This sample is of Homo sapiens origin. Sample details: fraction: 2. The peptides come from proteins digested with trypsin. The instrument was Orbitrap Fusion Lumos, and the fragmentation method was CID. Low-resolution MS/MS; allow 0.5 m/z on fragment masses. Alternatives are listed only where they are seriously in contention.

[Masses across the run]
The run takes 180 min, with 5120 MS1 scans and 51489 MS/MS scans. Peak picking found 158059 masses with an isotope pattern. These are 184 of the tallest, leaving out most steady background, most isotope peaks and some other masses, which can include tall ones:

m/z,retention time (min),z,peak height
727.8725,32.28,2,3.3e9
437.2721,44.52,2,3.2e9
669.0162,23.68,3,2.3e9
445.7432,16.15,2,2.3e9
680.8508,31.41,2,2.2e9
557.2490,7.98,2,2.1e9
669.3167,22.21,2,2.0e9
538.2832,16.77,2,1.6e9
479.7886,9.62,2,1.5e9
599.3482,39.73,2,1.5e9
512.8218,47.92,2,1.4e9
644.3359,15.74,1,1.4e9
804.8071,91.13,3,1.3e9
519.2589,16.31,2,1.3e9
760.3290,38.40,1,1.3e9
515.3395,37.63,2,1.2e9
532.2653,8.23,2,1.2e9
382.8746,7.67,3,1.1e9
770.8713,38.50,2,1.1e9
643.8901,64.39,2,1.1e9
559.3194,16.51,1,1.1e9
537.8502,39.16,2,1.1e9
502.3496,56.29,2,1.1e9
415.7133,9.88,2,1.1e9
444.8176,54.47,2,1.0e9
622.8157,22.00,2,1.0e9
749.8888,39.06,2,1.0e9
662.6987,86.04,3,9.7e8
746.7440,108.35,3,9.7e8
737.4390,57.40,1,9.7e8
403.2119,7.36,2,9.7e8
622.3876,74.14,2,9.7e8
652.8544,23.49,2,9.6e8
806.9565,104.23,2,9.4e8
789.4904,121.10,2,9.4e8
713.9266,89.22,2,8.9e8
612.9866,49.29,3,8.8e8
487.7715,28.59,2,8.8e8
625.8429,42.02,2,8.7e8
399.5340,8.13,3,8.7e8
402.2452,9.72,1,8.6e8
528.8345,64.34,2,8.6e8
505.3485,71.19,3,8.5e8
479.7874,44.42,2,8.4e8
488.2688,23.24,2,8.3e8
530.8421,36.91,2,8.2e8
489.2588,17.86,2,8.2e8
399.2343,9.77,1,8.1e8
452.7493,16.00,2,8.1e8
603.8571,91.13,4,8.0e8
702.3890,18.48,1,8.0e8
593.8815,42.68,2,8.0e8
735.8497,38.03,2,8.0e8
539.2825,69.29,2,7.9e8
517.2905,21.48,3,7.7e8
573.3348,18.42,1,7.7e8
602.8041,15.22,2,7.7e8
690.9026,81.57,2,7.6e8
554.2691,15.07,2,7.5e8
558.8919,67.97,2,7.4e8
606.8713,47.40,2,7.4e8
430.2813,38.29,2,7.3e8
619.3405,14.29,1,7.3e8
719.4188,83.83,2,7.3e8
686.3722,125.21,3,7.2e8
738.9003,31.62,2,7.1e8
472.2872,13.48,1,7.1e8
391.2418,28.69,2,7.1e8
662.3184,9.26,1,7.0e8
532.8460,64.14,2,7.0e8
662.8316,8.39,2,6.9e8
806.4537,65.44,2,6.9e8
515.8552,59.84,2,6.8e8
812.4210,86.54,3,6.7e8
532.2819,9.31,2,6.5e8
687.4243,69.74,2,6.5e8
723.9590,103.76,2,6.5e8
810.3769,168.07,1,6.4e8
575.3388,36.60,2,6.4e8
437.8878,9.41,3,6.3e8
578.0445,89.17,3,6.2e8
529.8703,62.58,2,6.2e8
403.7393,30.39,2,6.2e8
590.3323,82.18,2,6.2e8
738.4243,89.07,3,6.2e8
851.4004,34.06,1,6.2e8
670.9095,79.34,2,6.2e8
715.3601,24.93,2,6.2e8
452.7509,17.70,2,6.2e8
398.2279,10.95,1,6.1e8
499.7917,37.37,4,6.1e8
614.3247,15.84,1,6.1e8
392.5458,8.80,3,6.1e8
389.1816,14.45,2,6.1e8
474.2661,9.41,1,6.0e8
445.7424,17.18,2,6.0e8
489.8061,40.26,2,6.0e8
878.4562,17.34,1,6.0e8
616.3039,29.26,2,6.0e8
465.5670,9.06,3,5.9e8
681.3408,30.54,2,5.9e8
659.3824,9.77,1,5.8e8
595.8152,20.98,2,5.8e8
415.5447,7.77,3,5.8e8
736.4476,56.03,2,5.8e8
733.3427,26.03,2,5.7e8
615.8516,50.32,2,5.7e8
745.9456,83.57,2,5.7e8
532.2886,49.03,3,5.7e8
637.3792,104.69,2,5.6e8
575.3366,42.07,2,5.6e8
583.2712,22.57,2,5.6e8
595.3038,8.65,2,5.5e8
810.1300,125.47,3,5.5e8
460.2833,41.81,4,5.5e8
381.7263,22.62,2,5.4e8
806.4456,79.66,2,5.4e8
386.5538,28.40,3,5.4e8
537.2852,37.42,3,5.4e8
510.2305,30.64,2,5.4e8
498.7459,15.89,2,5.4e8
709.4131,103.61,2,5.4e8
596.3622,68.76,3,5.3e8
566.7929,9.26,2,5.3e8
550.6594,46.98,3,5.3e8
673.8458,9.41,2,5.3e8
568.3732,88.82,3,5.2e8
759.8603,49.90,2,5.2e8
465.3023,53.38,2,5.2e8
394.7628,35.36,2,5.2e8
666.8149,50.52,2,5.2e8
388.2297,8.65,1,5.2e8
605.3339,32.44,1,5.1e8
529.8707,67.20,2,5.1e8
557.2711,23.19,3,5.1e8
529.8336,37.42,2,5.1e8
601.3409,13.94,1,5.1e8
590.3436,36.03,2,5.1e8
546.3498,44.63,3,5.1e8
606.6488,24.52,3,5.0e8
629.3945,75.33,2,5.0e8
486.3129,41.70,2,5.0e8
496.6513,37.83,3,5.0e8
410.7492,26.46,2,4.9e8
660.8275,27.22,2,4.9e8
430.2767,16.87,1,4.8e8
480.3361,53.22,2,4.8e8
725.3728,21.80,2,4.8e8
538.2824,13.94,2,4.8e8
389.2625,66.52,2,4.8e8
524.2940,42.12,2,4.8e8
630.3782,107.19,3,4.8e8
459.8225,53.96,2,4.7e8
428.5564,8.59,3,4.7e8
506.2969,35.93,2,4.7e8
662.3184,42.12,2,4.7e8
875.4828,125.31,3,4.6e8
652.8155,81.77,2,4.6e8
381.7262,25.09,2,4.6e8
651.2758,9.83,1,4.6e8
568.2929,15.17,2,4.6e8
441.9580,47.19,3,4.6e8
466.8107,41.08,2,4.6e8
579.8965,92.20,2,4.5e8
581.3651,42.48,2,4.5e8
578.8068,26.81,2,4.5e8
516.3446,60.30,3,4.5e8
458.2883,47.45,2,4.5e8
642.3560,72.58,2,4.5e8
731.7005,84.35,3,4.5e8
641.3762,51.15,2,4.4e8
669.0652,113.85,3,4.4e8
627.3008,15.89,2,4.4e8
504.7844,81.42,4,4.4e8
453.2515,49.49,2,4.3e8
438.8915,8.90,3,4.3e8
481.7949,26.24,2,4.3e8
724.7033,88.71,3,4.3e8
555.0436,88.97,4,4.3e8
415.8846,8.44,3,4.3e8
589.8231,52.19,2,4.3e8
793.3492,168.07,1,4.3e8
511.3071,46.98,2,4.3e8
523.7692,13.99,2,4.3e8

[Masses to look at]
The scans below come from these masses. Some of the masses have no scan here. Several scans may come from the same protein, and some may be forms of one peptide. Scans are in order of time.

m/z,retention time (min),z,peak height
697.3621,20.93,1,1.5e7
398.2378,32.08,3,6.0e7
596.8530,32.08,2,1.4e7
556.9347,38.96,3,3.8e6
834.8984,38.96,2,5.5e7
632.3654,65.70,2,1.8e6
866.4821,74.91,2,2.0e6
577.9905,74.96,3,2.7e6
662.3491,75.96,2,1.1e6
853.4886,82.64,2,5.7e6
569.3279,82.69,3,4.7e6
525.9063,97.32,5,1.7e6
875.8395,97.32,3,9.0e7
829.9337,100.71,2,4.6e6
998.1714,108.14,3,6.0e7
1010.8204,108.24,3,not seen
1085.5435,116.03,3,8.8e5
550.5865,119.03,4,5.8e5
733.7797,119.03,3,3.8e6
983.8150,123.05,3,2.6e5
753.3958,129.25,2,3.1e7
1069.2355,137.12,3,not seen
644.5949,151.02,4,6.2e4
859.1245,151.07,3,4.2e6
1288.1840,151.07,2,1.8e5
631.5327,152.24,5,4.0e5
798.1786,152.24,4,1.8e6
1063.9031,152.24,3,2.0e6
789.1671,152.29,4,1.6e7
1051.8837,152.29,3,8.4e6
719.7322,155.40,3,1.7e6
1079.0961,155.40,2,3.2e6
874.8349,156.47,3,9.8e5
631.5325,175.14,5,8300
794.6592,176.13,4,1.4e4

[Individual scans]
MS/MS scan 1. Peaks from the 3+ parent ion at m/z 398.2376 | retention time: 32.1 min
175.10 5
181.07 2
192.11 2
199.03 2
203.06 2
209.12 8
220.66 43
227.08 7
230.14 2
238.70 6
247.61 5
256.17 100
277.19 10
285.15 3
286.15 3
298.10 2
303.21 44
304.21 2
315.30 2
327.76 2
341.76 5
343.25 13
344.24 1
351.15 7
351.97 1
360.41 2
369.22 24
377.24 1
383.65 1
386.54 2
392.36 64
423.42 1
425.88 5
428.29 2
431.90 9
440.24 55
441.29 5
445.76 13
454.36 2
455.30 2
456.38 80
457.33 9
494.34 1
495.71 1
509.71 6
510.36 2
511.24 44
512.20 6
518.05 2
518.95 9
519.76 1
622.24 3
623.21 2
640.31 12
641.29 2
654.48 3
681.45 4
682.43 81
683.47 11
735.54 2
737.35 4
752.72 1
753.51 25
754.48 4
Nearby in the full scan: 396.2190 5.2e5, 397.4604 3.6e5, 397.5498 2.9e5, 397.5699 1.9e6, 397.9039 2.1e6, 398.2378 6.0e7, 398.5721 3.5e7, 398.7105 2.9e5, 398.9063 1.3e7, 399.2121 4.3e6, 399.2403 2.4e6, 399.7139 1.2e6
Annotated peaks: y1+ at 175.10, y2+ at 303.21, y3+ at 440.24, y3++ at 220.66, y4+ at 511.24, y4++ at 256.17, y5+ at 640.31, y6+ at 737.35, y6++ at 369.22, y7++ at 425.88, b1+ at 343.25, b2+ at 456.38, b3++ at 277.19, b4+ at 682.43, b4++ at 341.76, b5+ at 753.51, b6++ at 445.76, b7++ at 509.71, y2-H2O+ at 285.15, y2-NH3+ at 286.15, parent-H2O+++ at 392.36, y3+ isotope at 441.29, b2+ isotope at 457.33, y4+ isotope at 512.20, y5+ isotope at 641.29, b4+ isotope at 683.47, b5+ isotope at 754.48
Peptide: [TMT6plex]-ILPEAHQR
Estimated confidence: high, 99%
Source protein: Valine--tRNA ligase (VARS1, P26640)

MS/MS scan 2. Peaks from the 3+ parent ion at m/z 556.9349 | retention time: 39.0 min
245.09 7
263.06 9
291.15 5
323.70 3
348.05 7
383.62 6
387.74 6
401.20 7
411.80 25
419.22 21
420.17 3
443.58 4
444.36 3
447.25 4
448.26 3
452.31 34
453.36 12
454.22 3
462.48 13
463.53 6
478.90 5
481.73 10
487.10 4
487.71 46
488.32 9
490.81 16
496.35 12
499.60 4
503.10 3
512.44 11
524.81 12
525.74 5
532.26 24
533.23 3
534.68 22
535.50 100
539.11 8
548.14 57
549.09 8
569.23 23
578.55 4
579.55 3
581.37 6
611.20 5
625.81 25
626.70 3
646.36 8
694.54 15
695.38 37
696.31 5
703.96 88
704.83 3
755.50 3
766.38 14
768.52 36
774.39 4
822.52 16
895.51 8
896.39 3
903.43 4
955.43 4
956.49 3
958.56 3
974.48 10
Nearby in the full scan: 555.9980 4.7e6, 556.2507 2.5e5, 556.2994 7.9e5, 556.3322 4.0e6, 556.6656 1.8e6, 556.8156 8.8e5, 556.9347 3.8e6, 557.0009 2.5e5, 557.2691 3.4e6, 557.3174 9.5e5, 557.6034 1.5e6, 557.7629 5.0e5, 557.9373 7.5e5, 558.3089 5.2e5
Annotated peaks: y2+ at 263.06, y3+ at 419.22, y4+ at 532.26, y5+ at 695.38, y6+ at 766.38, y6++ at 383.62, y7+ at 895.51, y8++ at 512.44, b4+ at 646.36, b5+ at 774.39, b6+ at 903.43, b6++ at 452.31, b7+ at 974.48, b7++ at 487.71, b8++ at 569.23, b9++ at 625.81, b10++ at 703.96, b11++ at 768.52, y2-H2O+ at 245.09, y3-H2O+ at 401.20, y3+ isotope at 420.17, y4+ isotope at 533.23, y5+ isotope at 696.31, y7+ isotope at 896.39
Peptide: [TMT6plex]-AESEQEAYLRED
Estimated confidence: high, 99%
Source protein: Diablo IAP-binding mitochondrial protein (DIABLO, Q9NR28)

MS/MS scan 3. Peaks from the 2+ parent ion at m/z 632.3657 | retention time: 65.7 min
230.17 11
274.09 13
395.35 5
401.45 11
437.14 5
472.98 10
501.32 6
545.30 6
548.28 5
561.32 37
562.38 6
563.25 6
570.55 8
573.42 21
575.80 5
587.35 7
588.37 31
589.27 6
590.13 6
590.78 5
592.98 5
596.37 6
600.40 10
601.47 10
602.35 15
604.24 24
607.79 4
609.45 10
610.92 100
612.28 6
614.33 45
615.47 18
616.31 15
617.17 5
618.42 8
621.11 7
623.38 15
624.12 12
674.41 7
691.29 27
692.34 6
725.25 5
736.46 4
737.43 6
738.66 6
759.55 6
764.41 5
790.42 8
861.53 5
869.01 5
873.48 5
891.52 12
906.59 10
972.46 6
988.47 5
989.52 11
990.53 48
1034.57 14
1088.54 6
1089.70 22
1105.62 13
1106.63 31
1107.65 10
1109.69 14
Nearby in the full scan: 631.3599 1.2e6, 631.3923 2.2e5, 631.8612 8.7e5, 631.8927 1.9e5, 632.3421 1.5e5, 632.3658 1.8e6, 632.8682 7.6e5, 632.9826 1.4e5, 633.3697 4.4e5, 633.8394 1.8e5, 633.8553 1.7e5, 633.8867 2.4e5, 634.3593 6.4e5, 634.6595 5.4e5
Annotated peaks: y2+ at 274.09, y5+ at 573.42, y7+ at 759.55, y8+ at 906.59, b5+ at 691.29, b6+ at 790.42, b7+ at 891.52, b8+ at 990.53, b9+ at 1089.70, b7-H2O+ at 873.48, b8-H2O+ at 972.46, parent-H2O++ at 623.38, b5+ isotope at 692.34
Peptide: [TMT6plex]-GAFGEVTVVR
Estimated confidence: high, 99%
Source protein: Serine/threonine-protein kinase MRCK gamma (CDC42BPG, Q6DT37)

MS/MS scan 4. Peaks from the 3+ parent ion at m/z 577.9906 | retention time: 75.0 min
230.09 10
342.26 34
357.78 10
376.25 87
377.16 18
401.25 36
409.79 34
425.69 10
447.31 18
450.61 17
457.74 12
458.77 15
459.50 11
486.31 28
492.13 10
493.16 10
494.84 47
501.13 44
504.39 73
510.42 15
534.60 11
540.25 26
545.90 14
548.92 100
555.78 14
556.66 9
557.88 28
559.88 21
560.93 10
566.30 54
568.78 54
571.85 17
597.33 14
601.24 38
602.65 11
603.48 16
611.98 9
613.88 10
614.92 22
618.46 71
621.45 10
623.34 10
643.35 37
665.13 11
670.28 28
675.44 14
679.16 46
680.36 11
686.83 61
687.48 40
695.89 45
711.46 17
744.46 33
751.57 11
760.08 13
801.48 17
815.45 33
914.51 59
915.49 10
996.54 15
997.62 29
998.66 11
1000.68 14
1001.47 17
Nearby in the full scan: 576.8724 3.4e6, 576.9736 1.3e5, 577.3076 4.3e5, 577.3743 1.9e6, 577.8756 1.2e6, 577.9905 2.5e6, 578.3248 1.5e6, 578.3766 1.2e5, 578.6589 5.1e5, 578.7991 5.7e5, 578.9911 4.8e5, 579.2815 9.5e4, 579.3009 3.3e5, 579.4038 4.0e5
Annotated peaks: y1+ at 376.25, y2+ at 447.31, y3+ at 504.39, y4+ at 618.46, y6++ at 409.79, y7++ at 459.50, y8++ at 494.84, y9++ at 568.78, y10++ at 611.98, y12++ at 695.89, y13++ at 760.08, b3+ at 342.26, b5+ at 510.42, b6+ at 597.33, b7+ at 744.46, b8+ at 815.45, b9+ at 914.51, b9++ at 457.74, b10+ at 1001.47, b10++ at 501.13, b11++ at 557.88, b12++ at 614.92, b13++ at 643.35, b14++ at 679.16, y6-NH3+ at 801.48, b11-H2O++ at 548.92, y1+ isotope at 377.16, b9+ isotope at 915.49
Peptide: VNQPASFAVSLNGAK[TMT6plex]
Estimated confidence: high, 99%
Source protein: Filamin-A (FLNA, P21333)

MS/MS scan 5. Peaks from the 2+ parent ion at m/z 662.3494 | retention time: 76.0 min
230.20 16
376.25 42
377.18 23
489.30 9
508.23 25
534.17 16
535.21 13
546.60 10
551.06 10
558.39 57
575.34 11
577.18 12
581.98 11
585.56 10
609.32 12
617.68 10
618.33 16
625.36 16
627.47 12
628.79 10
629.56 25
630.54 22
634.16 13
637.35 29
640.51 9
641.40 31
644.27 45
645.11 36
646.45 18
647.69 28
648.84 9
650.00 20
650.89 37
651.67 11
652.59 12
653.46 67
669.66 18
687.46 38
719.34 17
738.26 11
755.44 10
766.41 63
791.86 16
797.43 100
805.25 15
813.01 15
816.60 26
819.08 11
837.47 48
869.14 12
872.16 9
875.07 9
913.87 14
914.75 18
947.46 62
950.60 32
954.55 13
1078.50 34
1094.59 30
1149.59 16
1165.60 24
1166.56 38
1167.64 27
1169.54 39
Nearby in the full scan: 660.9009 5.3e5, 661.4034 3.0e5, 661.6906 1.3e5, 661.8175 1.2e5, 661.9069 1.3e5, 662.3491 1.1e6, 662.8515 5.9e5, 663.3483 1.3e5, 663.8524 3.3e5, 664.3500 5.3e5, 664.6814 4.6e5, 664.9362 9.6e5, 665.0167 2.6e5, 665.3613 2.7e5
Annotated peaks: y5+ at 558.39, y6+ at 687.46, y7+ at 816.60, y8+ at 947.46, b2+ at 508.23, b3+ at 637.35, b4+ at 766.41, b5+ at 837.47, b6+ at 950.60, b7+ at 1078.50, b8+ at 1149.59, a3+ at 609.32, parent-H2O++ at 653.46
Peptide: [TMT6plex]-FMEEALQAR
Estimated confidence: high, 99%
Source protein: Dynamin-like GTPase OPA1, mitochondrial (OPA1, O60313)

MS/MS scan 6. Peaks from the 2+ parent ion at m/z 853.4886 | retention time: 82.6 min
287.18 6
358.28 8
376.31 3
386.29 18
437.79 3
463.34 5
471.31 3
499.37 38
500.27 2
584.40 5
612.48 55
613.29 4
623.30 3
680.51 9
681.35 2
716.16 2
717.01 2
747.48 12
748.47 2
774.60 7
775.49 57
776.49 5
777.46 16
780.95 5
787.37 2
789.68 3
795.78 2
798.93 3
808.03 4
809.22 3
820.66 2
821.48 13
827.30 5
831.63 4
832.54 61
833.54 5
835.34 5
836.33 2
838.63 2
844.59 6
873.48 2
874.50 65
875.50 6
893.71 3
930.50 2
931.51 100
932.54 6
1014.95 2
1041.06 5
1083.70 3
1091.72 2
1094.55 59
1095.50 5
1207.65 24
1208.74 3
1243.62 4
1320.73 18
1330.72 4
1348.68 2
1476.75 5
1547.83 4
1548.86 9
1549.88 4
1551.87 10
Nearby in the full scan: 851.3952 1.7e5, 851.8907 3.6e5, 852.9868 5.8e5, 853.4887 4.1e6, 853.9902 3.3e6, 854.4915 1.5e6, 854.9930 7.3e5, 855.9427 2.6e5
Annotated peaks: y1+ at 376.31, y2+ at 463.34, y3+ at 623.30, y4+ at 680.51, y5+ at 777.46, y6+ at 874.50, y6++ at 437.79, y7+ at 931.51, y8+ at 1094.55, y9+ at 1207.65, y10+ at 1320.73, b1+ at 287.18, b2+ at 386.29, b3+ at 499.37, b4+ at 612.48, b5+ at 775.49, b6+ at 832.54, b9+ at 1083.70, b10+ at 1243.62, b11+ at 1330.72, a3+ at 471.31, a4+ at 584.40, a5+ at 747.48, parent-H2O++ at 844.59, b3+ isotope at 500.27, b4+ isotope at 613.29, y4+ isotope at 681.35, b5+ isotope at 776.49, b6+ isotope at 833.54, y6+ isotope at 875.50, y7+ isotope at 932.54, y8+ isotope at 1095.50, y9+ isotope at 1208.74
Peptide: [TMT6plex]-GVLLYGPPGC[Carbamidomethyl]SK[TMT6plex]
Estimated confidence: high, 99%
Source protein: ATPase family gene 2 protein homolog A (AFG2A, Q8NB90)

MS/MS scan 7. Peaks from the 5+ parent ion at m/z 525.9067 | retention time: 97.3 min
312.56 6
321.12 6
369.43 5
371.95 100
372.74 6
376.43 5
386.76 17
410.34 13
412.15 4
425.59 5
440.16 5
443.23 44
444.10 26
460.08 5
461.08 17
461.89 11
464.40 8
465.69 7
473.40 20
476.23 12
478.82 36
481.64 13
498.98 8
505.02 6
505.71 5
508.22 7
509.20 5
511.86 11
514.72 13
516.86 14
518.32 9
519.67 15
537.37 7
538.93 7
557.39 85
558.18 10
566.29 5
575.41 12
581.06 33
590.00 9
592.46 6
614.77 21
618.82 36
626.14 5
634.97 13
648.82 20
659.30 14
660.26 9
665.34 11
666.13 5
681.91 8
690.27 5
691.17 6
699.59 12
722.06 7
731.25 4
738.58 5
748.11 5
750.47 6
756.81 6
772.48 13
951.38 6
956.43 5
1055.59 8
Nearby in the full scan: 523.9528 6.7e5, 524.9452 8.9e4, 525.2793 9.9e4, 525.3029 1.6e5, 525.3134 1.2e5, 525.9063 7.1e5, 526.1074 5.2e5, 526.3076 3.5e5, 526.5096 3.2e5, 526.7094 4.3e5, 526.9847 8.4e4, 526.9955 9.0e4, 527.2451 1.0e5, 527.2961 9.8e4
Annotated peaks: y1+ at 376.43, y9++ at 722.06, y12+++ at 581.06, y13+++ at 618.82, b5+ at 659.30, b6+ at 772.48, b7++ at 443.23, b8++ at 478.82, b9+ at 1055.59, b10++ at 592.46, b11++ at 648.82, b12++ at 699.59, y2+ or b3+ at 473.40, y6++ or y11+++ at 557.39
Peptide: [TMT6plex]-DAGEGLLAVQITDPEGK[TMT6plex]PK[TMT6plex]
Estimated confidence: high, 99%
Source protein: Filamin-A (FLNA, P21333)

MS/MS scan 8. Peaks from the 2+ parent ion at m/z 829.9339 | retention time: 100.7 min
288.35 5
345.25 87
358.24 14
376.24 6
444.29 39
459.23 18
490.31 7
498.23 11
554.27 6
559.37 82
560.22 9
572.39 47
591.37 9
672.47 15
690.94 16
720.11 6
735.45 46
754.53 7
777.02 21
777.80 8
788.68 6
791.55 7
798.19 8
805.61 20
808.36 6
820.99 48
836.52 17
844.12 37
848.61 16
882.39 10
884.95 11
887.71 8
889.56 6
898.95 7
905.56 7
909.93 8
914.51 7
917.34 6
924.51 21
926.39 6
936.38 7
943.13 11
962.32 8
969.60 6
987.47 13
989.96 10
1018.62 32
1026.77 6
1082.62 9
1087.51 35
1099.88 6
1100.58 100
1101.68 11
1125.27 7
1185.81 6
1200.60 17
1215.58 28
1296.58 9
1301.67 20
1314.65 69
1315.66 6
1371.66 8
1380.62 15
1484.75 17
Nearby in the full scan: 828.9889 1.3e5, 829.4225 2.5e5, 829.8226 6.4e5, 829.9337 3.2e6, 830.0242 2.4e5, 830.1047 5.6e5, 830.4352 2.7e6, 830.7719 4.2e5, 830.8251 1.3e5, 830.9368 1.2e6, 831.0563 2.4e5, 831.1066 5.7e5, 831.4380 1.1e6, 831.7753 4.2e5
Annotated peaks: y2+ at 288.35, y3+ at 345.25, y4+ at 444.29, y5+ at 559.37, y6+ at 672.47, y8+ at 924.51, y9+ at 1087.51, y10+ at 1200.60, y11+ at 1301.67, b1+ at 358.24, b2+ at 459.23, b3+ at 572.39, b4+ at 735.45, b5+ at 836.52, b6+ at 987.47, b7+ at 1100.58, b8+ at 1215.58, b9+ at 1314.65, b10+ at 1371.66, b11+ at 1484.75, b3-H2O+ at 554.27, b6-H2O+ at 969.60, b7-H2O+ at 1082.62, b9-H2O+ at 1296.58, a5+ at 808.36, parent-H2O++ at 820.99, y5+ isotope at 560.22, b7+ isotope at 1101.68, b9+ isotope at 1315.66
Peptide: [TMT6plex]-QTLYTC[Trioxidation]LDVGLR
Estimated confidence: fairly high, 90%
Source protein: Valine--tRNA ligase (VARS1, P26640)

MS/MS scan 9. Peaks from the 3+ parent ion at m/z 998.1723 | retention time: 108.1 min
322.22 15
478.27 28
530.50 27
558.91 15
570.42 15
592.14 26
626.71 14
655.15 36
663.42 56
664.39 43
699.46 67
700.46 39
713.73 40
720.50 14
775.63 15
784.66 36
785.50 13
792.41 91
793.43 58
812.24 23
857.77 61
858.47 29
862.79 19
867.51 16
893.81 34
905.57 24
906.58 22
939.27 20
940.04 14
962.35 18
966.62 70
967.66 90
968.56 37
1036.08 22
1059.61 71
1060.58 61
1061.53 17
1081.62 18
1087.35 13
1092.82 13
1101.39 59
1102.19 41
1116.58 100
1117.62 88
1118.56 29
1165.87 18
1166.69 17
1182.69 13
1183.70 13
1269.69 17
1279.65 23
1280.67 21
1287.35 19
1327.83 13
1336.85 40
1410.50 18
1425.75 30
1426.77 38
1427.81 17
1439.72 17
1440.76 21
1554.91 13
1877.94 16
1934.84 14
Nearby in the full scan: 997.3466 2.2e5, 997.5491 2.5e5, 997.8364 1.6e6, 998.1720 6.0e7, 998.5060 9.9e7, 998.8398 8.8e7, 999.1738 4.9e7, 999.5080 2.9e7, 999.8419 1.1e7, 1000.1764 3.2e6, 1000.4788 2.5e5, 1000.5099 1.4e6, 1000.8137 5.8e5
Annotated peaks: y2+ at 322.22, y4+ at 478.27, y6+ at 663.42, y7+ at 792.41, y8+ at 905.57, y10+ at 1059.61, y10++ at 530.50, y11+ at 1116.58, y11++ at 558.91, y12+ at 1279.65, y13+ at 1439.72, y13++ at 720.50, y14++ at 784.66, y16++ at 862.79, b3+ at 570.42, b4+ at 699.46, b6+ at 867.51, b7+ at 966.62, b8+ at 1081.62, b9+ at 1182.69, b10+ at 1269.69, b12+ at 1425.75, b14++ at 857.77, b15++ at 939.27, b16++ at 967.66, b19++ at 1101.39, b20++ at 1165.87, y14-H2O++ at 775.63, b4+ isotope at 700.46, y7+ isotope at 793.43, y11+ isotope at 1117.62, y12+ isotope at 1280.67
Peptide: [TMT6plex]-LQVEPAVDTSGVQC[Carbamidomethyl]YGPGIEGQGVFR
Estimated confidence: high, 99%
Source protein: Filamin-A (FLNA, P21333)

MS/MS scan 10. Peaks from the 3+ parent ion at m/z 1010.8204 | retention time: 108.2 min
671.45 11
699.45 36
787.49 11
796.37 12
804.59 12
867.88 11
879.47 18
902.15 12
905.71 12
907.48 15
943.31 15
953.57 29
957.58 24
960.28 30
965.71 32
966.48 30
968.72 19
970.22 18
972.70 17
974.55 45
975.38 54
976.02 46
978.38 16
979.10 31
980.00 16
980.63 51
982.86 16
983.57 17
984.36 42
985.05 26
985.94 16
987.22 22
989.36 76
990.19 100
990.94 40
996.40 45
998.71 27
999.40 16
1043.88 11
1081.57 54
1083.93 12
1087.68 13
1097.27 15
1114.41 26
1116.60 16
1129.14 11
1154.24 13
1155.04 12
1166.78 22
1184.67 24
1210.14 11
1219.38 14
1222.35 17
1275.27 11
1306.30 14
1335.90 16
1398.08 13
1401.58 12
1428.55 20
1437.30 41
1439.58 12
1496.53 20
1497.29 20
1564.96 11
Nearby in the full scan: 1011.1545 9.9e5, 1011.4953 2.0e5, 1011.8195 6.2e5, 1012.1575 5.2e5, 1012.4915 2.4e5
Annotated peaks: y8+ at 943.31, y18++ at 975.38, y22++ at 1166.78, b4+ at 699.45, b5+ at 796.37, b8+ at 1081.57, b20++ at 1184.67, b25++ at 1428.55
Peptide: [TMT6plex]-LQVEPAVDTSGVQC[Carbamidomethyl]YGPGIEGQGVFR with a calcium ion in place of two protons (+37.947 Da) (unlocalised)
Estimated confidence: low, 40%
Source protein: Filamin-A (FLNA, P21333), if the peptide is right

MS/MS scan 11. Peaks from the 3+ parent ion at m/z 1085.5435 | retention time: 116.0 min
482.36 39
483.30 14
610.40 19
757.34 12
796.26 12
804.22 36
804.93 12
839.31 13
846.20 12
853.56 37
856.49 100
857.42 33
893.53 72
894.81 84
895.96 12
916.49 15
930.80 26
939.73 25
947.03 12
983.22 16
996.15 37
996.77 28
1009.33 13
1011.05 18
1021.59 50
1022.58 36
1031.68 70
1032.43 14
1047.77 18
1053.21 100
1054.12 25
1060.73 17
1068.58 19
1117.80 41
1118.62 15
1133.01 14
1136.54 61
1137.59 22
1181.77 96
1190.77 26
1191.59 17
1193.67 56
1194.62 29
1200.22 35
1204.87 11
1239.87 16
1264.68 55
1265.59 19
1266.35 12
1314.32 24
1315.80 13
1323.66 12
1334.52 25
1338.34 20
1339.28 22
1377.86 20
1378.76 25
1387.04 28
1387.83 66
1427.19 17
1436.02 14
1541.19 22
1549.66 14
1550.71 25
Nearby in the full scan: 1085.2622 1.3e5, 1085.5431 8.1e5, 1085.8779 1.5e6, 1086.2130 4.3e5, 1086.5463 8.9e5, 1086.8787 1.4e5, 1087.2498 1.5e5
Annotated peaks: y4+ at 482.36, y5+ at 610.40, y8+ at 893.53, y9+ at 1021.59, y11+ at 1193.67, y12+ at 1264.68, y13+ at 1377.86, y22++ at 1200.22, b5+ at 757.34, b6+ at 856.49, b13++ at 853.56, b15++ at 939.73, b16++ at 996.15, b17++ at 1031.68, b19++ at 1117.80, b20++ at 1181.77, b25++ at 1436.02, b16-H3PO4++ at 947.03, b19-H3PO4++ at 1068.58, b23-H2O++ at 1314.32, b24-H3PO4++ at 1338.34, b12++ or b13-H3PO4++ at 804.22, y19++ or b18-H3PO4++ at 1011.05, y10+ or b9-H3PO4+ at 1136.54, b24++ or b25-H3PO4++ at 1387.04, parent-H3PO4+++ at 1053.21, y4+ isotope at 483.30, b6+ isotope at 857.42, y9+ isotope at 1022.58, y11+ isotope at 1194.62, y12+ isotope at 1265.59
Peptide: [TMT6plex]-FGGEHVPNS[Phospho]PFQVTALAGDQPSVQPPLR
Estimated confidence: medium, 80%
Source protein: Filamin-A (FLNA, P21333), if the peptide is right

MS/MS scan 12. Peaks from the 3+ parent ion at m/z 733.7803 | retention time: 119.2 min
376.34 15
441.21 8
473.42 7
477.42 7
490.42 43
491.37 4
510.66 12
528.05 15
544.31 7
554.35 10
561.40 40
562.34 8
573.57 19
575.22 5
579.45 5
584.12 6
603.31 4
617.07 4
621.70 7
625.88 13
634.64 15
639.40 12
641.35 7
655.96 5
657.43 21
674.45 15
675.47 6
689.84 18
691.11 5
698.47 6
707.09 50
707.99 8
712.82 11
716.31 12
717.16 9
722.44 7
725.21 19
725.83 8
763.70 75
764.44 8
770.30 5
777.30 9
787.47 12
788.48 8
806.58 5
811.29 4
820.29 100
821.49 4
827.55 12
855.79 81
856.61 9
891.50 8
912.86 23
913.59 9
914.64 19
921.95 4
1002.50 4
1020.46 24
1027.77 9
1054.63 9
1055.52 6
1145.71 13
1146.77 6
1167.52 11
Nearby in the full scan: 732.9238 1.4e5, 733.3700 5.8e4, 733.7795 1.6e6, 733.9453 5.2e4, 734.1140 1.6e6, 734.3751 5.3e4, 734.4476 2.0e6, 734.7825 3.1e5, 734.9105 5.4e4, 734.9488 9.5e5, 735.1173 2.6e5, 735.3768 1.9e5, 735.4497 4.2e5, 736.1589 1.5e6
Annotated peaks: y1+ at 376.34, y2+ at 490.42, y3+ at 561.40, y4+ at 674.45, y5+ at 787.47, y8+ at 1054.63, y8++ at 528.05, b3+ at 579.45, b9+ at 1145.71, b9++ at 573.57, b12++ at 707.09, b13++ at 763.70, b14++ at 820.29, b15++ at 855.79, b16++ at 912.86, y2-NH3+ at 473.42, b11++ or y4-NH3+ at 657.43, y2+ isotope at 491.37, y3+ isotope at 562.34, y4+ isotope at 675.47, y5+ isotope at 788.48, y8+ isotope at 1055.52, b9+ isotope at 1146.77
Peptide: [TMT6plex]-VHLPN[Deamidated]GSPIPAVLLANK[TMT6plex]
Estimated confidence: fairly high, 90%
Source protein: Ras-related protein Rab-32 (RAB32, Q13637)

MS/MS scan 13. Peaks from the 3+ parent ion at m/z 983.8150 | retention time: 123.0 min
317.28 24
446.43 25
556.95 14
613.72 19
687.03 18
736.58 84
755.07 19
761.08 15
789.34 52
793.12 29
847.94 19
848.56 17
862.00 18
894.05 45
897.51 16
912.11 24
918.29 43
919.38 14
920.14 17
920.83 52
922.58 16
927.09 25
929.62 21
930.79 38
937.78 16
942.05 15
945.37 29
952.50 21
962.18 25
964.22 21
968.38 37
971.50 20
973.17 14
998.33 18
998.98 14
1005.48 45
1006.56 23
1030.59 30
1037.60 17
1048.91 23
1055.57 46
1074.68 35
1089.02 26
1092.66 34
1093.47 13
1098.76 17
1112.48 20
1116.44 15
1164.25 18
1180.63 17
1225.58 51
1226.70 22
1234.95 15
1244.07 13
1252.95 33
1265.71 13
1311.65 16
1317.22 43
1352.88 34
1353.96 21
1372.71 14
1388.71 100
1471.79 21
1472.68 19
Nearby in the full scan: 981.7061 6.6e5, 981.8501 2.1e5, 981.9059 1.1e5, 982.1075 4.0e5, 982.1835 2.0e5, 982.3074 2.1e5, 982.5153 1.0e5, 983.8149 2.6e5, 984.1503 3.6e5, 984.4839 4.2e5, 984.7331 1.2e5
Annotated peaks: y3+ at 317.28, y4+ at 446.43, y7+ at 789.34, y8+ at 918.29, y9+ at 1005.48, y10+ at 1092.66, b8+ at 1112.48, b9+ at 1225.58, b10+ at 1372.71, b11+ at 1471.79, b11++ at 736.58, b12++ at 793.12, b14++ at 894.05, b15++ at 929.62, b16++ at 973.17, b21++ at 1252.95, b22++ at 1317.22, b23++ at 1352.88, b15-H2O++ at 920.83, b16-H2O++ at 964.22, y9+ isotope at 1006.56, y10+ isotope at 1093.47, b9+ isotope at 1226.70, b11+ isotope at 1472.68
Peptide: [TMT6plex]-YYQGSQGVIFVLDSASSEDDLEAAR
Estimated confidence: fairly high, 90%
Source protein: ADP-ribosylation factor-like protein 15 (ARL15, Q9NXU5)

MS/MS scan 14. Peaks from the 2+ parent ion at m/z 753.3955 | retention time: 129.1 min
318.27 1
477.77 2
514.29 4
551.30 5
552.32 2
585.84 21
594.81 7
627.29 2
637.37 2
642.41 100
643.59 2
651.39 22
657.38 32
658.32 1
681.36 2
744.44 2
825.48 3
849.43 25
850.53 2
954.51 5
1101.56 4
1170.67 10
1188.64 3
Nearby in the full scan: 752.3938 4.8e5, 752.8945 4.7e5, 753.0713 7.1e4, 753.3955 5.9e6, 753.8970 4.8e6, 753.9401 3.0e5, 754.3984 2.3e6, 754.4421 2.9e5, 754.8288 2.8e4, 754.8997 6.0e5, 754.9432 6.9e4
Annotated peaks: y2+ at 318.27, y4+ at 552.32, y5+ at 681.36, y7+ at 849.43, b5+ at 657.38, b7+ at 825.48, b8+ at 954.51, b9+ at 1101.56, b10+ at 1188.64, b10-H2O+ at 1170.67, parent-H2O++ at 744.44, b5+ isotope at 658.32, y7+ isotope at 850.53
Peptide: [TMT6plex]-AEAGVPAEFSIW
Estimated confidence: fairly high, 90%
Source protein: Filamin-A (FLNA, P21333)

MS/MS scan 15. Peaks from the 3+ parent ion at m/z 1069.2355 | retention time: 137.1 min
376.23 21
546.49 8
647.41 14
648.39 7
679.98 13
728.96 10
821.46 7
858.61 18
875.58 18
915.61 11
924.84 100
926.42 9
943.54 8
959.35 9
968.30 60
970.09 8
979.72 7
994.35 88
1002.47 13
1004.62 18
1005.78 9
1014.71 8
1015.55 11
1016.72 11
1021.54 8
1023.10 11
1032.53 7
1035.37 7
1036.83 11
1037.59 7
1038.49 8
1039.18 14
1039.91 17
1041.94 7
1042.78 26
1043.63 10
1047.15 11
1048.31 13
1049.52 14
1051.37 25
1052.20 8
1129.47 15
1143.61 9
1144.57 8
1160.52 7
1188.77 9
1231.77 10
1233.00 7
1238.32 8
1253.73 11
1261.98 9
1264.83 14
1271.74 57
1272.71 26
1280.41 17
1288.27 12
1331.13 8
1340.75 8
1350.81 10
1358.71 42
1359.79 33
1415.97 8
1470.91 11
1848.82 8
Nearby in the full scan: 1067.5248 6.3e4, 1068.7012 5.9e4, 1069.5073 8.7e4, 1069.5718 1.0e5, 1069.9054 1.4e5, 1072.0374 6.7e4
Annotated peaks: y1+ at 376.23, y3+ at 546.49, y4+ at 647.41, y6+ at 875.58, y7+ at 1004.62, y9+ at 1264.83, y16++ at 924.84, y17++ at 968.30, b7+ at 943.54, b8+ at 1042.78, b9+ at 1143.61, b10+ at 1271.74, b11+ at 1358.71, b11++ at 679.98, b23++ at 1280.41, b24++ at 1331.13, b26++ at 1415.97, y6-NH3+ at 858.61, y18-H2O++ at 1023.10, b10-H2O+ at 1253.73, b11-H2O+ at 1340.75, a8+ at 1014.71, y4+ isotope at 648.39, y7+ isotope at 1005.78, b8+ isotope at 1043.63, b9+ isotope at 1144.57, b10+ isotope at 1272.71, b11+ isotope at 1359.79
Peptide: [TMT6plex]-ASDVLLDVTQSPGDGSGLM[Oxidation]LEEVTGLK[TMT6plex]
Estimated confidence: fairly high, 90%
Source protein: ATPase family gene 2 protein homolog A (AFG2A, Q8NB90)

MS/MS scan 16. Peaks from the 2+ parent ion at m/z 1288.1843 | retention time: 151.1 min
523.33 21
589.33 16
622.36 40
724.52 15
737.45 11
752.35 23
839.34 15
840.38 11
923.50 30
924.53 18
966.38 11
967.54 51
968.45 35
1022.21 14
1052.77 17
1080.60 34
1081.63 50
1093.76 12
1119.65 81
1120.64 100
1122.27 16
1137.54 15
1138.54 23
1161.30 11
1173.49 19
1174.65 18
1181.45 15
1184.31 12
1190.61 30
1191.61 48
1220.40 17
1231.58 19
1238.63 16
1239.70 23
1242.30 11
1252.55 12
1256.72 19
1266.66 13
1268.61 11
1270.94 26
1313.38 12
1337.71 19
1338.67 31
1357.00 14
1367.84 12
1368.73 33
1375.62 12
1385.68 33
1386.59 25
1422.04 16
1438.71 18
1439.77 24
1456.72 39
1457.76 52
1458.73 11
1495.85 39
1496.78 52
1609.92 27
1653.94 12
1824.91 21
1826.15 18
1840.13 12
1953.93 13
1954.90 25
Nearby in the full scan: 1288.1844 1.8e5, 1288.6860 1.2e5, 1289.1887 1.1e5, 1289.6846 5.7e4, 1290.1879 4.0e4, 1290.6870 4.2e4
Annotated peaks: y2+ at 523.33, y3+ at 622.36, y4+ at 737.45, y5+ at 923.50, y7+ at 1119.65, y8+ at 1190.61, y9+ at 1337.71, y11+ at 1495.85, b4+ at 589.33, b5+ at 752.35, b6+ at 839.34, b7+ at 967.54, b8+ at 1080.60, b9+ at 1137.54, b10+ at 1238.63, b11+ at 1385.68, b12+ at 1456.72, b16+ at 1953.93, b12-NH3+ at 1439.77, y10+ or b12-H2O+ at 1438.71, y5+ isotope at 924.53, b7+ isotope at 968.45, b11+ isotope at 1386.59
Peptide: [TMT6plex]-SASNYSQLGTFAPVWDVFK[TMT6plex]
Estimated confidence: high, 99%
Source protein: F-BAR domain only protein 2 (FCHO2, Q0JRZ9)

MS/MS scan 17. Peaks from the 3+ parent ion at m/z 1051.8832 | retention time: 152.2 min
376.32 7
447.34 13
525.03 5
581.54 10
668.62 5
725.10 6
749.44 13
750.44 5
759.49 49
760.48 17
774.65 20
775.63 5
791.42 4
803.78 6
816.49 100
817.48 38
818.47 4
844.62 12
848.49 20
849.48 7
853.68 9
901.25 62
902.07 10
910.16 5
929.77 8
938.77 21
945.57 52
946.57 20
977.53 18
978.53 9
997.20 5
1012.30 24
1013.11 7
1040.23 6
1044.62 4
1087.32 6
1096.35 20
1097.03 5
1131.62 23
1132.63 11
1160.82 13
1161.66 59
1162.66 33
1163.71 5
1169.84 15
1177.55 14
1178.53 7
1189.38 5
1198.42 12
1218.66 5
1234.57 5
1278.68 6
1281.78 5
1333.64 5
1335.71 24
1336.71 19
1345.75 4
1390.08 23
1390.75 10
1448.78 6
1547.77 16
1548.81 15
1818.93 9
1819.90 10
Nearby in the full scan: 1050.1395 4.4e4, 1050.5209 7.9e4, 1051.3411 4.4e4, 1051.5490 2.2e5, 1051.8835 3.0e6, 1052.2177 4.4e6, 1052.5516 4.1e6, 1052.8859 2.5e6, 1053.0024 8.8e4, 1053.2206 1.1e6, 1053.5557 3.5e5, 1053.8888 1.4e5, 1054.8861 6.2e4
Annotated peaks: y1+ at 376.32, y2+ at 447.34, y5+ at 759.49, y6+ at 816.49, y7+ at 945.57, y8+ at 1044.62, y9+ at 1131.62, y10+ at 1278.68, y11+ at 1335.71, y11++ at 668.62, y18++ at 997.20, b5+ at 749.44, b6+ at 848.49, b7+ at 977.53, b9+ at 1161.66, b9++ at 581.54, b10+ at 1218.66, b11+ at 1333.64, b13+ at 1547.77, b13++ at 774.65, b16+ at 1818.93, b16++ at 910.16, b17++ at 938.77, b18++ at 1012.30, b21++ at 1169.84, b22++ at 1198.42, b26++ at 1390.08, b16-H2O++ at 901.25, b20-H2O++ at 1096.35, b21-H2O++ at 1160.82, b15-H2O++ or y15-H2O++ at 844.62, y15++ or b15++ at 853.68, b5+ isotope at 750.44, y5+ isotope at 760.48, y6+ isotope at 817.48, b6+ isotope at 849.48, y7+ isotope at 946.57, b7+ isotope at 978.53, y9+ isotope at 1132.63, b9+ isotope at 1162.66, y11+ isotope at 1336.71, b13+ isotope at 1548.81, b16+ isotope at 1819.90
Peptide: [TMT6plex]-SADFVVEAIGDDVGTLGFSVEGPSQAK[TMT6plex]
Estimated confidence: high, 99%
Source protein: Filamin-A (FLNA, P21333)

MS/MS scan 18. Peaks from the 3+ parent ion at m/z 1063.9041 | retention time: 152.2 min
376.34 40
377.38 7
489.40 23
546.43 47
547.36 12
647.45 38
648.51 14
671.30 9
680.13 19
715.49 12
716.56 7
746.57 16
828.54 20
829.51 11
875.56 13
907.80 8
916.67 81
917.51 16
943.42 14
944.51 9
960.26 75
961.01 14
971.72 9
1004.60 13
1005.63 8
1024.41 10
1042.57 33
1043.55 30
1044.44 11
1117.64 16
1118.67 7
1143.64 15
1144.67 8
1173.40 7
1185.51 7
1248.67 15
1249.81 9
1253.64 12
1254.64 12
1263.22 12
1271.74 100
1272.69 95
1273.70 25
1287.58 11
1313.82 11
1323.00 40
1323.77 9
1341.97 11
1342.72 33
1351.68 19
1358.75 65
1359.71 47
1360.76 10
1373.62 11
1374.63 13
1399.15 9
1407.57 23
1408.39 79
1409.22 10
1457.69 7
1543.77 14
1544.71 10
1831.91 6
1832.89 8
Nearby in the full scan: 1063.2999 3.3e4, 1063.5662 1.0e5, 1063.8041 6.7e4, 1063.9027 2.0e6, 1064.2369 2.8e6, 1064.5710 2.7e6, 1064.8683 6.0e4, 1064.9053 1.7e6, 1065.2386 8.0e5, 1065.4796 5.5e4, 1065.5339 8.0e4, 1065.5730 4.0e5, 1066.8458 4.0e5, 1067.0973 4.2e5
Relative to scan 15, the neutral mass is about 15.99 Da lighter. The peaks in common include scan 15's b10+, b11+, b11++, y1+, y3+, y4+, y6+ and y7+. Shifted by that mass, divided by the ion's charge: scan 15's b24++ to 1323.00, b26++ to 1407.57, y9+ to 1248.67, y16++ to 916.67, y17++ to 960.26.
Annotated peaks: y1+ at 376.34, y2+ at 489.40, y3+ at 546.43, y4+ at 647.45, y5+ at 746.57, y6+ at 875.56, y7+ at 1004.60, y8+ at 1117.64, y9+ at 1248.67, y16+ at 1831.91, y16++ at 916.67, y17++ at 960.26, y18++ at 1024.41, b5+ at 715.49, b6+ at 828.54, b7+ at 943.42, b8+ at 1042.57, b9+ at 1143.64, b10+ at 1271.74, b11+ at 1358.75, b11++ at 680.13, b18++ at 971.72, b24++ at 1323.00, b26++ at 1407.57, y16-H2O++ at 907.80, y21-NH3++ at 1173.40, b10-H2O+ at 1253.64, b23-H2O++ at 1263.22, b24-H2O++ at 1313.82, y1+ isotope at 377.38, y3+ isotope at 547.36, y4+ isotope at 648.51, b5+ isotope at 716.56, b6+ isotope at 829.51, b7+ isotope at 944.51, y7+ isotope at 1005.63, y8+ isotope at 1118.67, b9+ isotope at 1144.67, y9+ isotope at 1249.81, b10-H2O+ isotope at 1254.64, b10+ isotope at 1272.69, b11+ isotope at 1359.71, y16+ isotope at 1832.89
Peptide: [TMT6plex]-ASDVLLDVTQSPGDGSGLMLEEVTGLK[TMT6plex]
Estimated confidence: high, 99%
Source protein: ATPase family gene 2 protein homolog A (AFG2A, Q8NB90)

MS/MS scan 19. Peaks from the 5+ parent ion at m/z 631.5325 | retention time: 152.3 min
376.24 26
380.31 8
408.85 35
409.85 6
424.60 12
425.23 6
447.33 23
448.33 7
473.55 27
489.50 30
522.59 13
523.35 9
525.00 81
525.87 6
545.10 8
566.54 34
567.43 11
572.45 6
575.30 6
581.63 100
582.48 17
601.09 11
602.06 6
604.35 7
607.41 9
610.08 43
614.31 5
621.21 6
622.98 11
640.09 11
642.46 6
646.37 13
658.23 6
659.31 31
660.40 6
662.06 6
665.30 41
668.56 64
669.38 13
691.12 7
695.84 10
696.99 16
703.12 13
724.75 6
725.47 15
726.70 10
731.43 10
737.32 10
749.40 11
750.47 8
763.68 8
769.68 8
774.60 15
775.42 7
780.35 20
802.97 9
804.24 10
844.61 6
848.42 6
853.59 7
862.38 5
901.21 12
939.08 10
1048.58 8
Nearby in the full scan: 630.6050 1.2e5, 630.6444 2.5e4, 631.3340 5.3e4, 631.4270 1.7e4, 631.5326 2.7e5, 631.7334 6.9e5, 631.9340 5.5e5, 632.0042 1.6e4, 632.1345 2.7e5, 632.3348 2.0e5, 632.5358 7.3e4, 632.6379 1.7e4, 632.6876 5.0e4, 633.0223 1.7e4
The same neutral mass as scan 17, at another charge and at about the same time. Recurring here: scan 17's b5+, b6+, b13++, y1+, y2+ and y11++.
Annotated peaks: y1+ at 376.24, y2+ at 447.33, y3+ at 575.30, y5++ at 380.31, y6++ at 408.85, y7++ at 473.55, y9++ at 566.54, y10++ at 640.09, y11++ at 668.56, y14++ at 804.24, b5+ at 749.40, b6+ at 848.42, b8+ at 1048.58, b8++ at 525.00, b10++ at 610.08, b13++ at 774.60, b14++ at 802.97, b5-H2O+ at 731.43, b16-H2O++ at 901.21, y2+ isotope at 448.33
Peptide: [TMT6plex]-SADFVVEAIGDDVGTLGFSVEGPSQAK[TMT6plex]
Estimated confidence: high, 99%
Source protein: Filamin-A (FLNA, P21333)

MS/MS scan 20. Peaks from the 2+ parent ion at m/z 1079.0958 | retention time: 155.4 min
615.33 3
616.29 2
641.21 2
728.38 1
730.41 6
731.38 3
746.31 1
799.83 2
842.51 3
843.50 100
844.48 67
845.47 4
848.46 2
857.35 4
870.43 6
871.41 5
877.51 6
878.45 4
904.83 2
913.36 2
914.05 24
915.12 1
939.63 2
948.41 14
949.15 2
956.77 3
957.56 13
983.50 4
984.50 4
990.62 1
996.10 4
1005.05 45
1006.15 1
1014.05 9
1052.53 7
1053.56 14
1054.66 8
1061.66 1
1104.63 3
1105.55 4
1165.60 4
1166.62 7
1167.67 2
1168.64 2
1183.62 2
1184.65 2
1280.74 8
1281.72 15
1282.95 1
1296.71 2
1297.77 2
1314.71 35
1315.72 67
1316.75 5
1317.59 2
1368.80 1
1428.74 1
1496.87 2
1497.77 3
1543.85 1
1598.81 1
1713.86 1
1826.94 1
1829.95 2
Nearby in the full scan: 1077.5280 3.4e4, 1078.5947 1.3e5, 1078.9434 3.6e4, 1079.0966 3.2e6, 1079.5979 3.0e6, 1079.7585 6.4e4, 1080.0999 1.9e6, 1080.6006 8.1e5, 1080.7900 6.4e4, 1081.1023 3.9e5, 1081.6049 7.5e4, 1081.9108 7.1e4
Annotated peaks: y8+ at 877.51, y10+ at 1104.63, y12+ at 1314.71, b5+ at 615.33, b6+ at 730.41, b7+ at 843.50, b9+ at 1053.56, b11+ at 1280.74, b13+ at 1496.87, y12-NH3+ at 1297.77, b5+ isotope at 616.29, b6+ isotope at 731.38, b7+ isotope at 844.48, y8+ isotope at 878.45, b9+ isotope at 1054.66
Peptide: [TMT6plex]-VGSAADIPINISETDLSLL
Estimated confidence: fairly high, 90%
Source protein: Filamin-A (FLNA, P21333)

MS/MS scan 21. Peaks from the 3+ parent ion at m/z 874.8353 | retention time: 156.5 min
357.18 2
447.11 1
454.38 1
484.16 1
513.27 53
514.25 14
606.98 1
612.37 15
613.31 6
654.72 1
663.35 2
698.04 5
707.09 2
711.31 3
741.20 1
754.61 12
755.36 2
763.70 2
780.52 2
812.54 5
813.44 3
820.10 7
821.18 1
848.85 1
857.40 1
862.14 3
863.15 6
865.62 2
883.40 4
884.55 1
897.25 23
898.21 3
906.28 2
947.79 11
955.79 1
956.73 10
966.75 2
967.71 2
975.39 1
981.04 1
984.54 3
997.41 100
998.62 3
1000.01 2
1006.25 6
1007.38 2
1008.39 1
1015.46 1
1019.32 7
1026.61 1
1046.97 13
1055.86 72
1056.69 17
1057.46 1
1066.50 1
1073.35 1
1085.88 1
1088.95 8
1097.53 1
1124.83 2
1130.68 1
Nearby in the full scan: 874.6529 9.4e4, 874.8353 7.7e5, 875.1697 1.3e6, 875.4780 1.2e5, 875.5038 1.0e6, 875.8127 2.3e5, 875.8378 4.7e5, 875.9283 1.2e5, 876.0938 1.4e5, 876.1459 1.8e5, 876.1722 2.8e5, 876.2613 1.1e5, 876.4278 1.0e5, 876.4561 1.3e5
Annotated peaks: y5+ at 513.27, y6+ at 612.37, y7+ at 711.31, y8+ at 812.54, y9+ at 883.40, y10+ at 984.54, b13++ at 820.10, b16++ at 956.73, b17++ at 1006.25, b18++ at 1055.86, y9-H2O+ at 865.62, b15-H2O++ at 897.25, b16-H2O++ at 947.79, b17-H2O++ at 997.41, b12-H2O++ or y15-H2O++ at 754.61, y5+ isotope at 514.25, y6+ isotope at 613.31, y8+ isotope at 813.44, y9+ isotope at 884.55
Peptide: [TMT6plex]-IPINISETDLSLLTATVVPPSGR
Estimated confidence: fairly high, 90%
Source protein: Filamin-A (FLNA, P21333)

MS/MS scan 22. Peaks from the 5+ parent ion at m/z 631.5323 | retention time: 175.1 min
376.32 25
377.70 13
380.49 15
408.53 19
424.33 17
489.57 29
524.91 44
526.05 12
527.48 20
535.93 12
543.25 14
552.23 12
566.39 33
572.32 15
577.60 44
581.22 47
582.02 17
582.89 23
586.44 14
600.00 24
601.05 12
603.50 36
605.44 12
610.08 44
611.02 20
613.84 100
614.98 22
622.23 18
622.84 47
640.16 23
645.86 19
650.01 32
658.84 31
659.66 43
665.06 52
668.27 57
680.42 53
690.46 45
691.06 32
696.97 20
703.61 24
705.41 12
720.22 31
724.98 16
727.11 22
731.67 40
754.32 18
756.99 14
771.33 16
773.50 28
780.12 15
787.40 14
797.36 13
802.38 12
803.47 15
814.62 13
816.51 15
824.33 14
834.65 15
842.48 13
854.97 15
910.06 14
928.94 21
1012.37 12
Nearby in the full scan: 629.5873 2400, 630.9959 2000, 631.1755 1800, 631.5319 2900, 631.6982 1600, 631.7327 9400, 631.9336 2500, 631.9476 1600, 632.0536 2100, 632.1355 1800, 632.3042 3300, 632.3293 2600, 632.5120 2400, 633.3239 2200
The same neutral mass as scan 17, in a different charge state, but 23 min later. The peaks in common include scan 17's b16++, y1+ and y6+.
Annotated peaks: y1+ at 376.32, y6+ at 816.51, y9++ at 566.39, b16++ at 910.06
Peptide: [TMT6plex]-SADFVVEAIGDDVGTLGFSVEGPSQAK[TMT6plex]
Estimated confidence: fairly high, 90%
Source protein: Filamin-A (FLNA, P21333)

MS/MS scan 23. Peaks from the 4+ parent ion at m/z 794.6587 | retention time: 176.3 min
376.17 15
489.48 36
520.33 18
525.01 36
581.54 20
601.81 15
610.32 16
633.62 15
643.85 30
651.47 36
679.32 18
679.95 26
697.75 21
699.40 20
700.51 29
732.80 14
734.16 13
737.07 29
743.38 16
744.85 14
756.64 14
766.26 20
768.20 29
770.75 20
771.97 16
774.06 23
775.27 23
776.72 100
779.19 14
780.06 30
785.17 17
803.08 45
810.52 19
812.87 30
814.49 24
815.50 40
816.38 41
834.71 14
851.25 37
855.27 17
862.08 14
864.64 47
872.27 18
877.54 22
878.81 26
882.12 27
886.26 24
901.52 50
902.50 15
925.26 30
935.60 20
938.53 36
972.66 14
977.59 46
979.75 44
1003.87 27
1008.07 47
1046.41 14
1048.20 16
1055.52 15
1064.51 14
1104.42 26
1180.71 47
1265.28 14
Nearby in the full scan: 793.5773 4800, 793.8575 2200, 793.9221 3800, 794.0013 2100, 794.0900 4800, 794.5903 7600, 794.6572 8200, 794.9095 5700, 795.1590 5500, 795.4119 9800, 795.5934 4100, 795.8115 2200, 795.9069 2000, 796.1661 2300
Annotated peaks: y1+ at 376.17, y6+ at 816.38, y11++ at 679.32, y15++ at 864.64, y17++ at 979.75, y18++ at 1008.07, y19++ at 1064.51, b7+ at 977.59, b14++ at 803.08, b17++ at 938.53, b21++ at 1180.71, b19++ or y19-H2O++ at 1055.52
Peptide: [TMT6plex]-SADFVVEAIGDDVGTLGFSVEGPSQAK[TMT6plex] + a sodium ion in place of a proton (+21.982 Da) (site open)
Estimated confidence: low, 40%
Source protein: Filamin-A (FLNA, P21333), if the peptide is right

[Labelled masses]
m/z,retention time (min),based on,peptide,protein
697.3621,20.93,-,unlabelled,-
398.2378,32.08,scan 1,[TMT6plex]-ILPEAHQR,VARS1
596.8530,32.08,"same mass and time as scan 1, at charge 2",[TMT6plex]-ILPEAHQR,VARS1
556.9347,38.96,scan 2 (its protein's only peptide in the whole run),[TMT6plex]-AESEQEAYLRED,DIABLO (rests on one peptide)
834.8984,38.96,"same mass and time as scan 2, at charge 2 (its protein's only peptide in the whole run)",[TMT6plex]-AESEQEAYLRED,DIABLO (rests on one peptide)
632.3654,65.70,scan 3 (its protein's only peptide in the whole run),[TMT6plex]-GAFGEVTVVR,CDC42BPG (rests on one peptide)
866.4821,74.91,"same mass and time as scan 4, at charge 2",VNQPASFAVSLNGAK[TMT6plex],FLNA
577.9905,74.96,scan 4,VNQPASFAVSLNGAK[TMT6plex],FLNA
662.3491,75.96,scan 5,[TMT6plex]-FMEEALQAR,OPA1
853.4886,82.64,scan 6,[TMT6plex]-GVLLYGPPGC[Carbamidomethyl]SK[TMT6plex],AFG2A
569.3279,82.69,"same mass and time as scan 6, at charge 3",[TMT6plex]-GVLLYGPPGC[Carbamidomethyl]SK[TMT6plex],AFG2A
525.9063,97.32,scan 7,[TMT6plex]-DAGEGLLAVQITDPEGK[TMT6plex]PK[TMT6plex],FLNA
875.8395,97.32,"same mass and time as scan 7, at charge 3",[TMT6plex]-DAGEGLLAVQITDPEGK[TMT6plex]PK[TMT6plex],FLNA
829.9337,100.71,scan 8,[TMT6plex]-QTLYTC[Trioxidation]LDVGLR,VARS1
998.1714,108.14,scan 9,[TMT6plex]-LQVEPAVDTSGVQC[Carbamidomethyl]YGPGIEGQGVFR,FLNA
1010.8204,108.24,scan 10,"[TMT6plex]-LQVEPAVDTSGVQC[Carbamidomethyl]YGPGIEGQGVFR plus a calcium ion in place of two protons (+37.947 Da), site not determined (only a guess)","FLNA, if the peptide is right"
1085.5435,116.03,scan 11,[TMT6plex]-FGGEHVPNS[Phospho]PFQVTALAGDQPSVQPPLR (uncertain),"FLNA, if the peptide is right"
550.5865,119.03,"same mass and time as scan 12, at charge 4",[TMT6plex]-VHLPN[Deamidated]GSPIPAVLLANK[TMT6plex],RAB32
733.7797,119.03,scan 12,[TMT6plex]-VHLPN[Deamidated]GSPIPAVLLANK[TMT6plex],RAB32
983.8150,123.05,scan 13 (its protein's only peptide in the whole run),[TMT6plex]-YYQGSQGVIFVLDSASSEDDLEAAR,ARL15 (rests on one peptide)
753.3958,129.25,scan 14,[TMT6plex]-AEAGVPAEFSIW,FLNA
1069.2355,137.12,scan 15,[TMT6plex]-ASDVLLDVTQSPGDGSGLM[Oxidation]LEEVTGLK[TMT6plex],AFG2A
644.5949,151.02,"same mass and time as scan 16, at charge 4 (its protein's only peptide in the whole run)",[TMT6plex]-SASNYSQLGTFAPVWDVFK[TMT6plex],FCHO2 (rests on one peptide)
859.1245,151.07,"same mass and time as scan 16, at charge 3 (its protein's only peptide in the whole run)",[TMT6plex]-SASNYSQLGTFAPVWDVFK[TMT6plex],FCHO2 (rests on one peptide)
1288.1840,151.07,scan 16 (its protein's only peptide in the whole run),[TMT6plex]-SASNYSQLGTFAPVWDVFK[TMT6plex],FCHO2 (rests on one peptide)
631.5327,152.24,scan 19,[TMT6plex]-SADFVVEAIGDDVGTLGFSVEGPSQAK[TMT6plex],FLNA
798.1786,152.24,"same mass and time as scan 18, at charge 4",[TMT6plex]-ASDVLLDVTQSPGDGSGLMLEEVTGLK[TMT6plex],AFG2A
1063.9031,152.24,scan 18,[TMT6plex]-ASDVLLDVTQSPGDGSGLMLEEVTGLK[TMT6plex],AFG2A
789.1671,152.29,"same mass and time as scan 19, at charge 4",[TMT6plex]-SADFVVEAIGDDVGTLGFSVEGPSQAK[TMT6plex],FLNA
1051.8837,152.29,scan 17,[TMT6plex]-SADFVVEAIGDDVGTLGFSVEGPSQAK[TMT6plex],FLNA
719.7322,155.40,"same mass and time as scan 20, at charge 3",[TMT6plex]-VGSAADIPINISETDLSLL,FLNA
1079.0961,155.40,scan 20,[TMT6plex]-VGSAADIPINISETDLSLL,FLNA
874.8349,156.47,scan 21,[TMT6plex]-IPINISETDLSLLTATVVPPSGR,FLNA
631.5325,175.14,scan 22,[TMT6plex]-SADFVVEAIGDDVGTLGFSVEGPSQAK[TMT6plex],FLNA
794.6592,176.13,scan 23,"[TMT6plex]-SADFVVEAIGDDVGTLGFSVEGPSQAK[TMT6plex] plus a sodium ion in place of a proton (+21.982 Da), site not determined (only a guess)","FLNA, if the peptide is right"

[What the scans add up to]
- Scans 1 and 8: 2 peptides of Valine--tRNA ligase (VARS1, P26640). These scans cover residues 700-707 and 1047-1058 of its 1264 residues.
- Scans 4, 7, 9, 14, 17, 19, 20, 21 and 22: 7 peptides of Filamin-A (FLNA, P21333). These scans cover residues 594-620, 1247-1272, 1574-1592, 1965-1993, 2251-2262 and 2347-2361 of its 2647 residues. Scans 10, 11 and 23 may belong here too.
- Scans 6, 15 and 18: 2 peptides of ATPase family gene 2 protein homolog A (AFG2A, Q8NB90). These scans cover residues 264-290 and 663-674 of its 893 residues.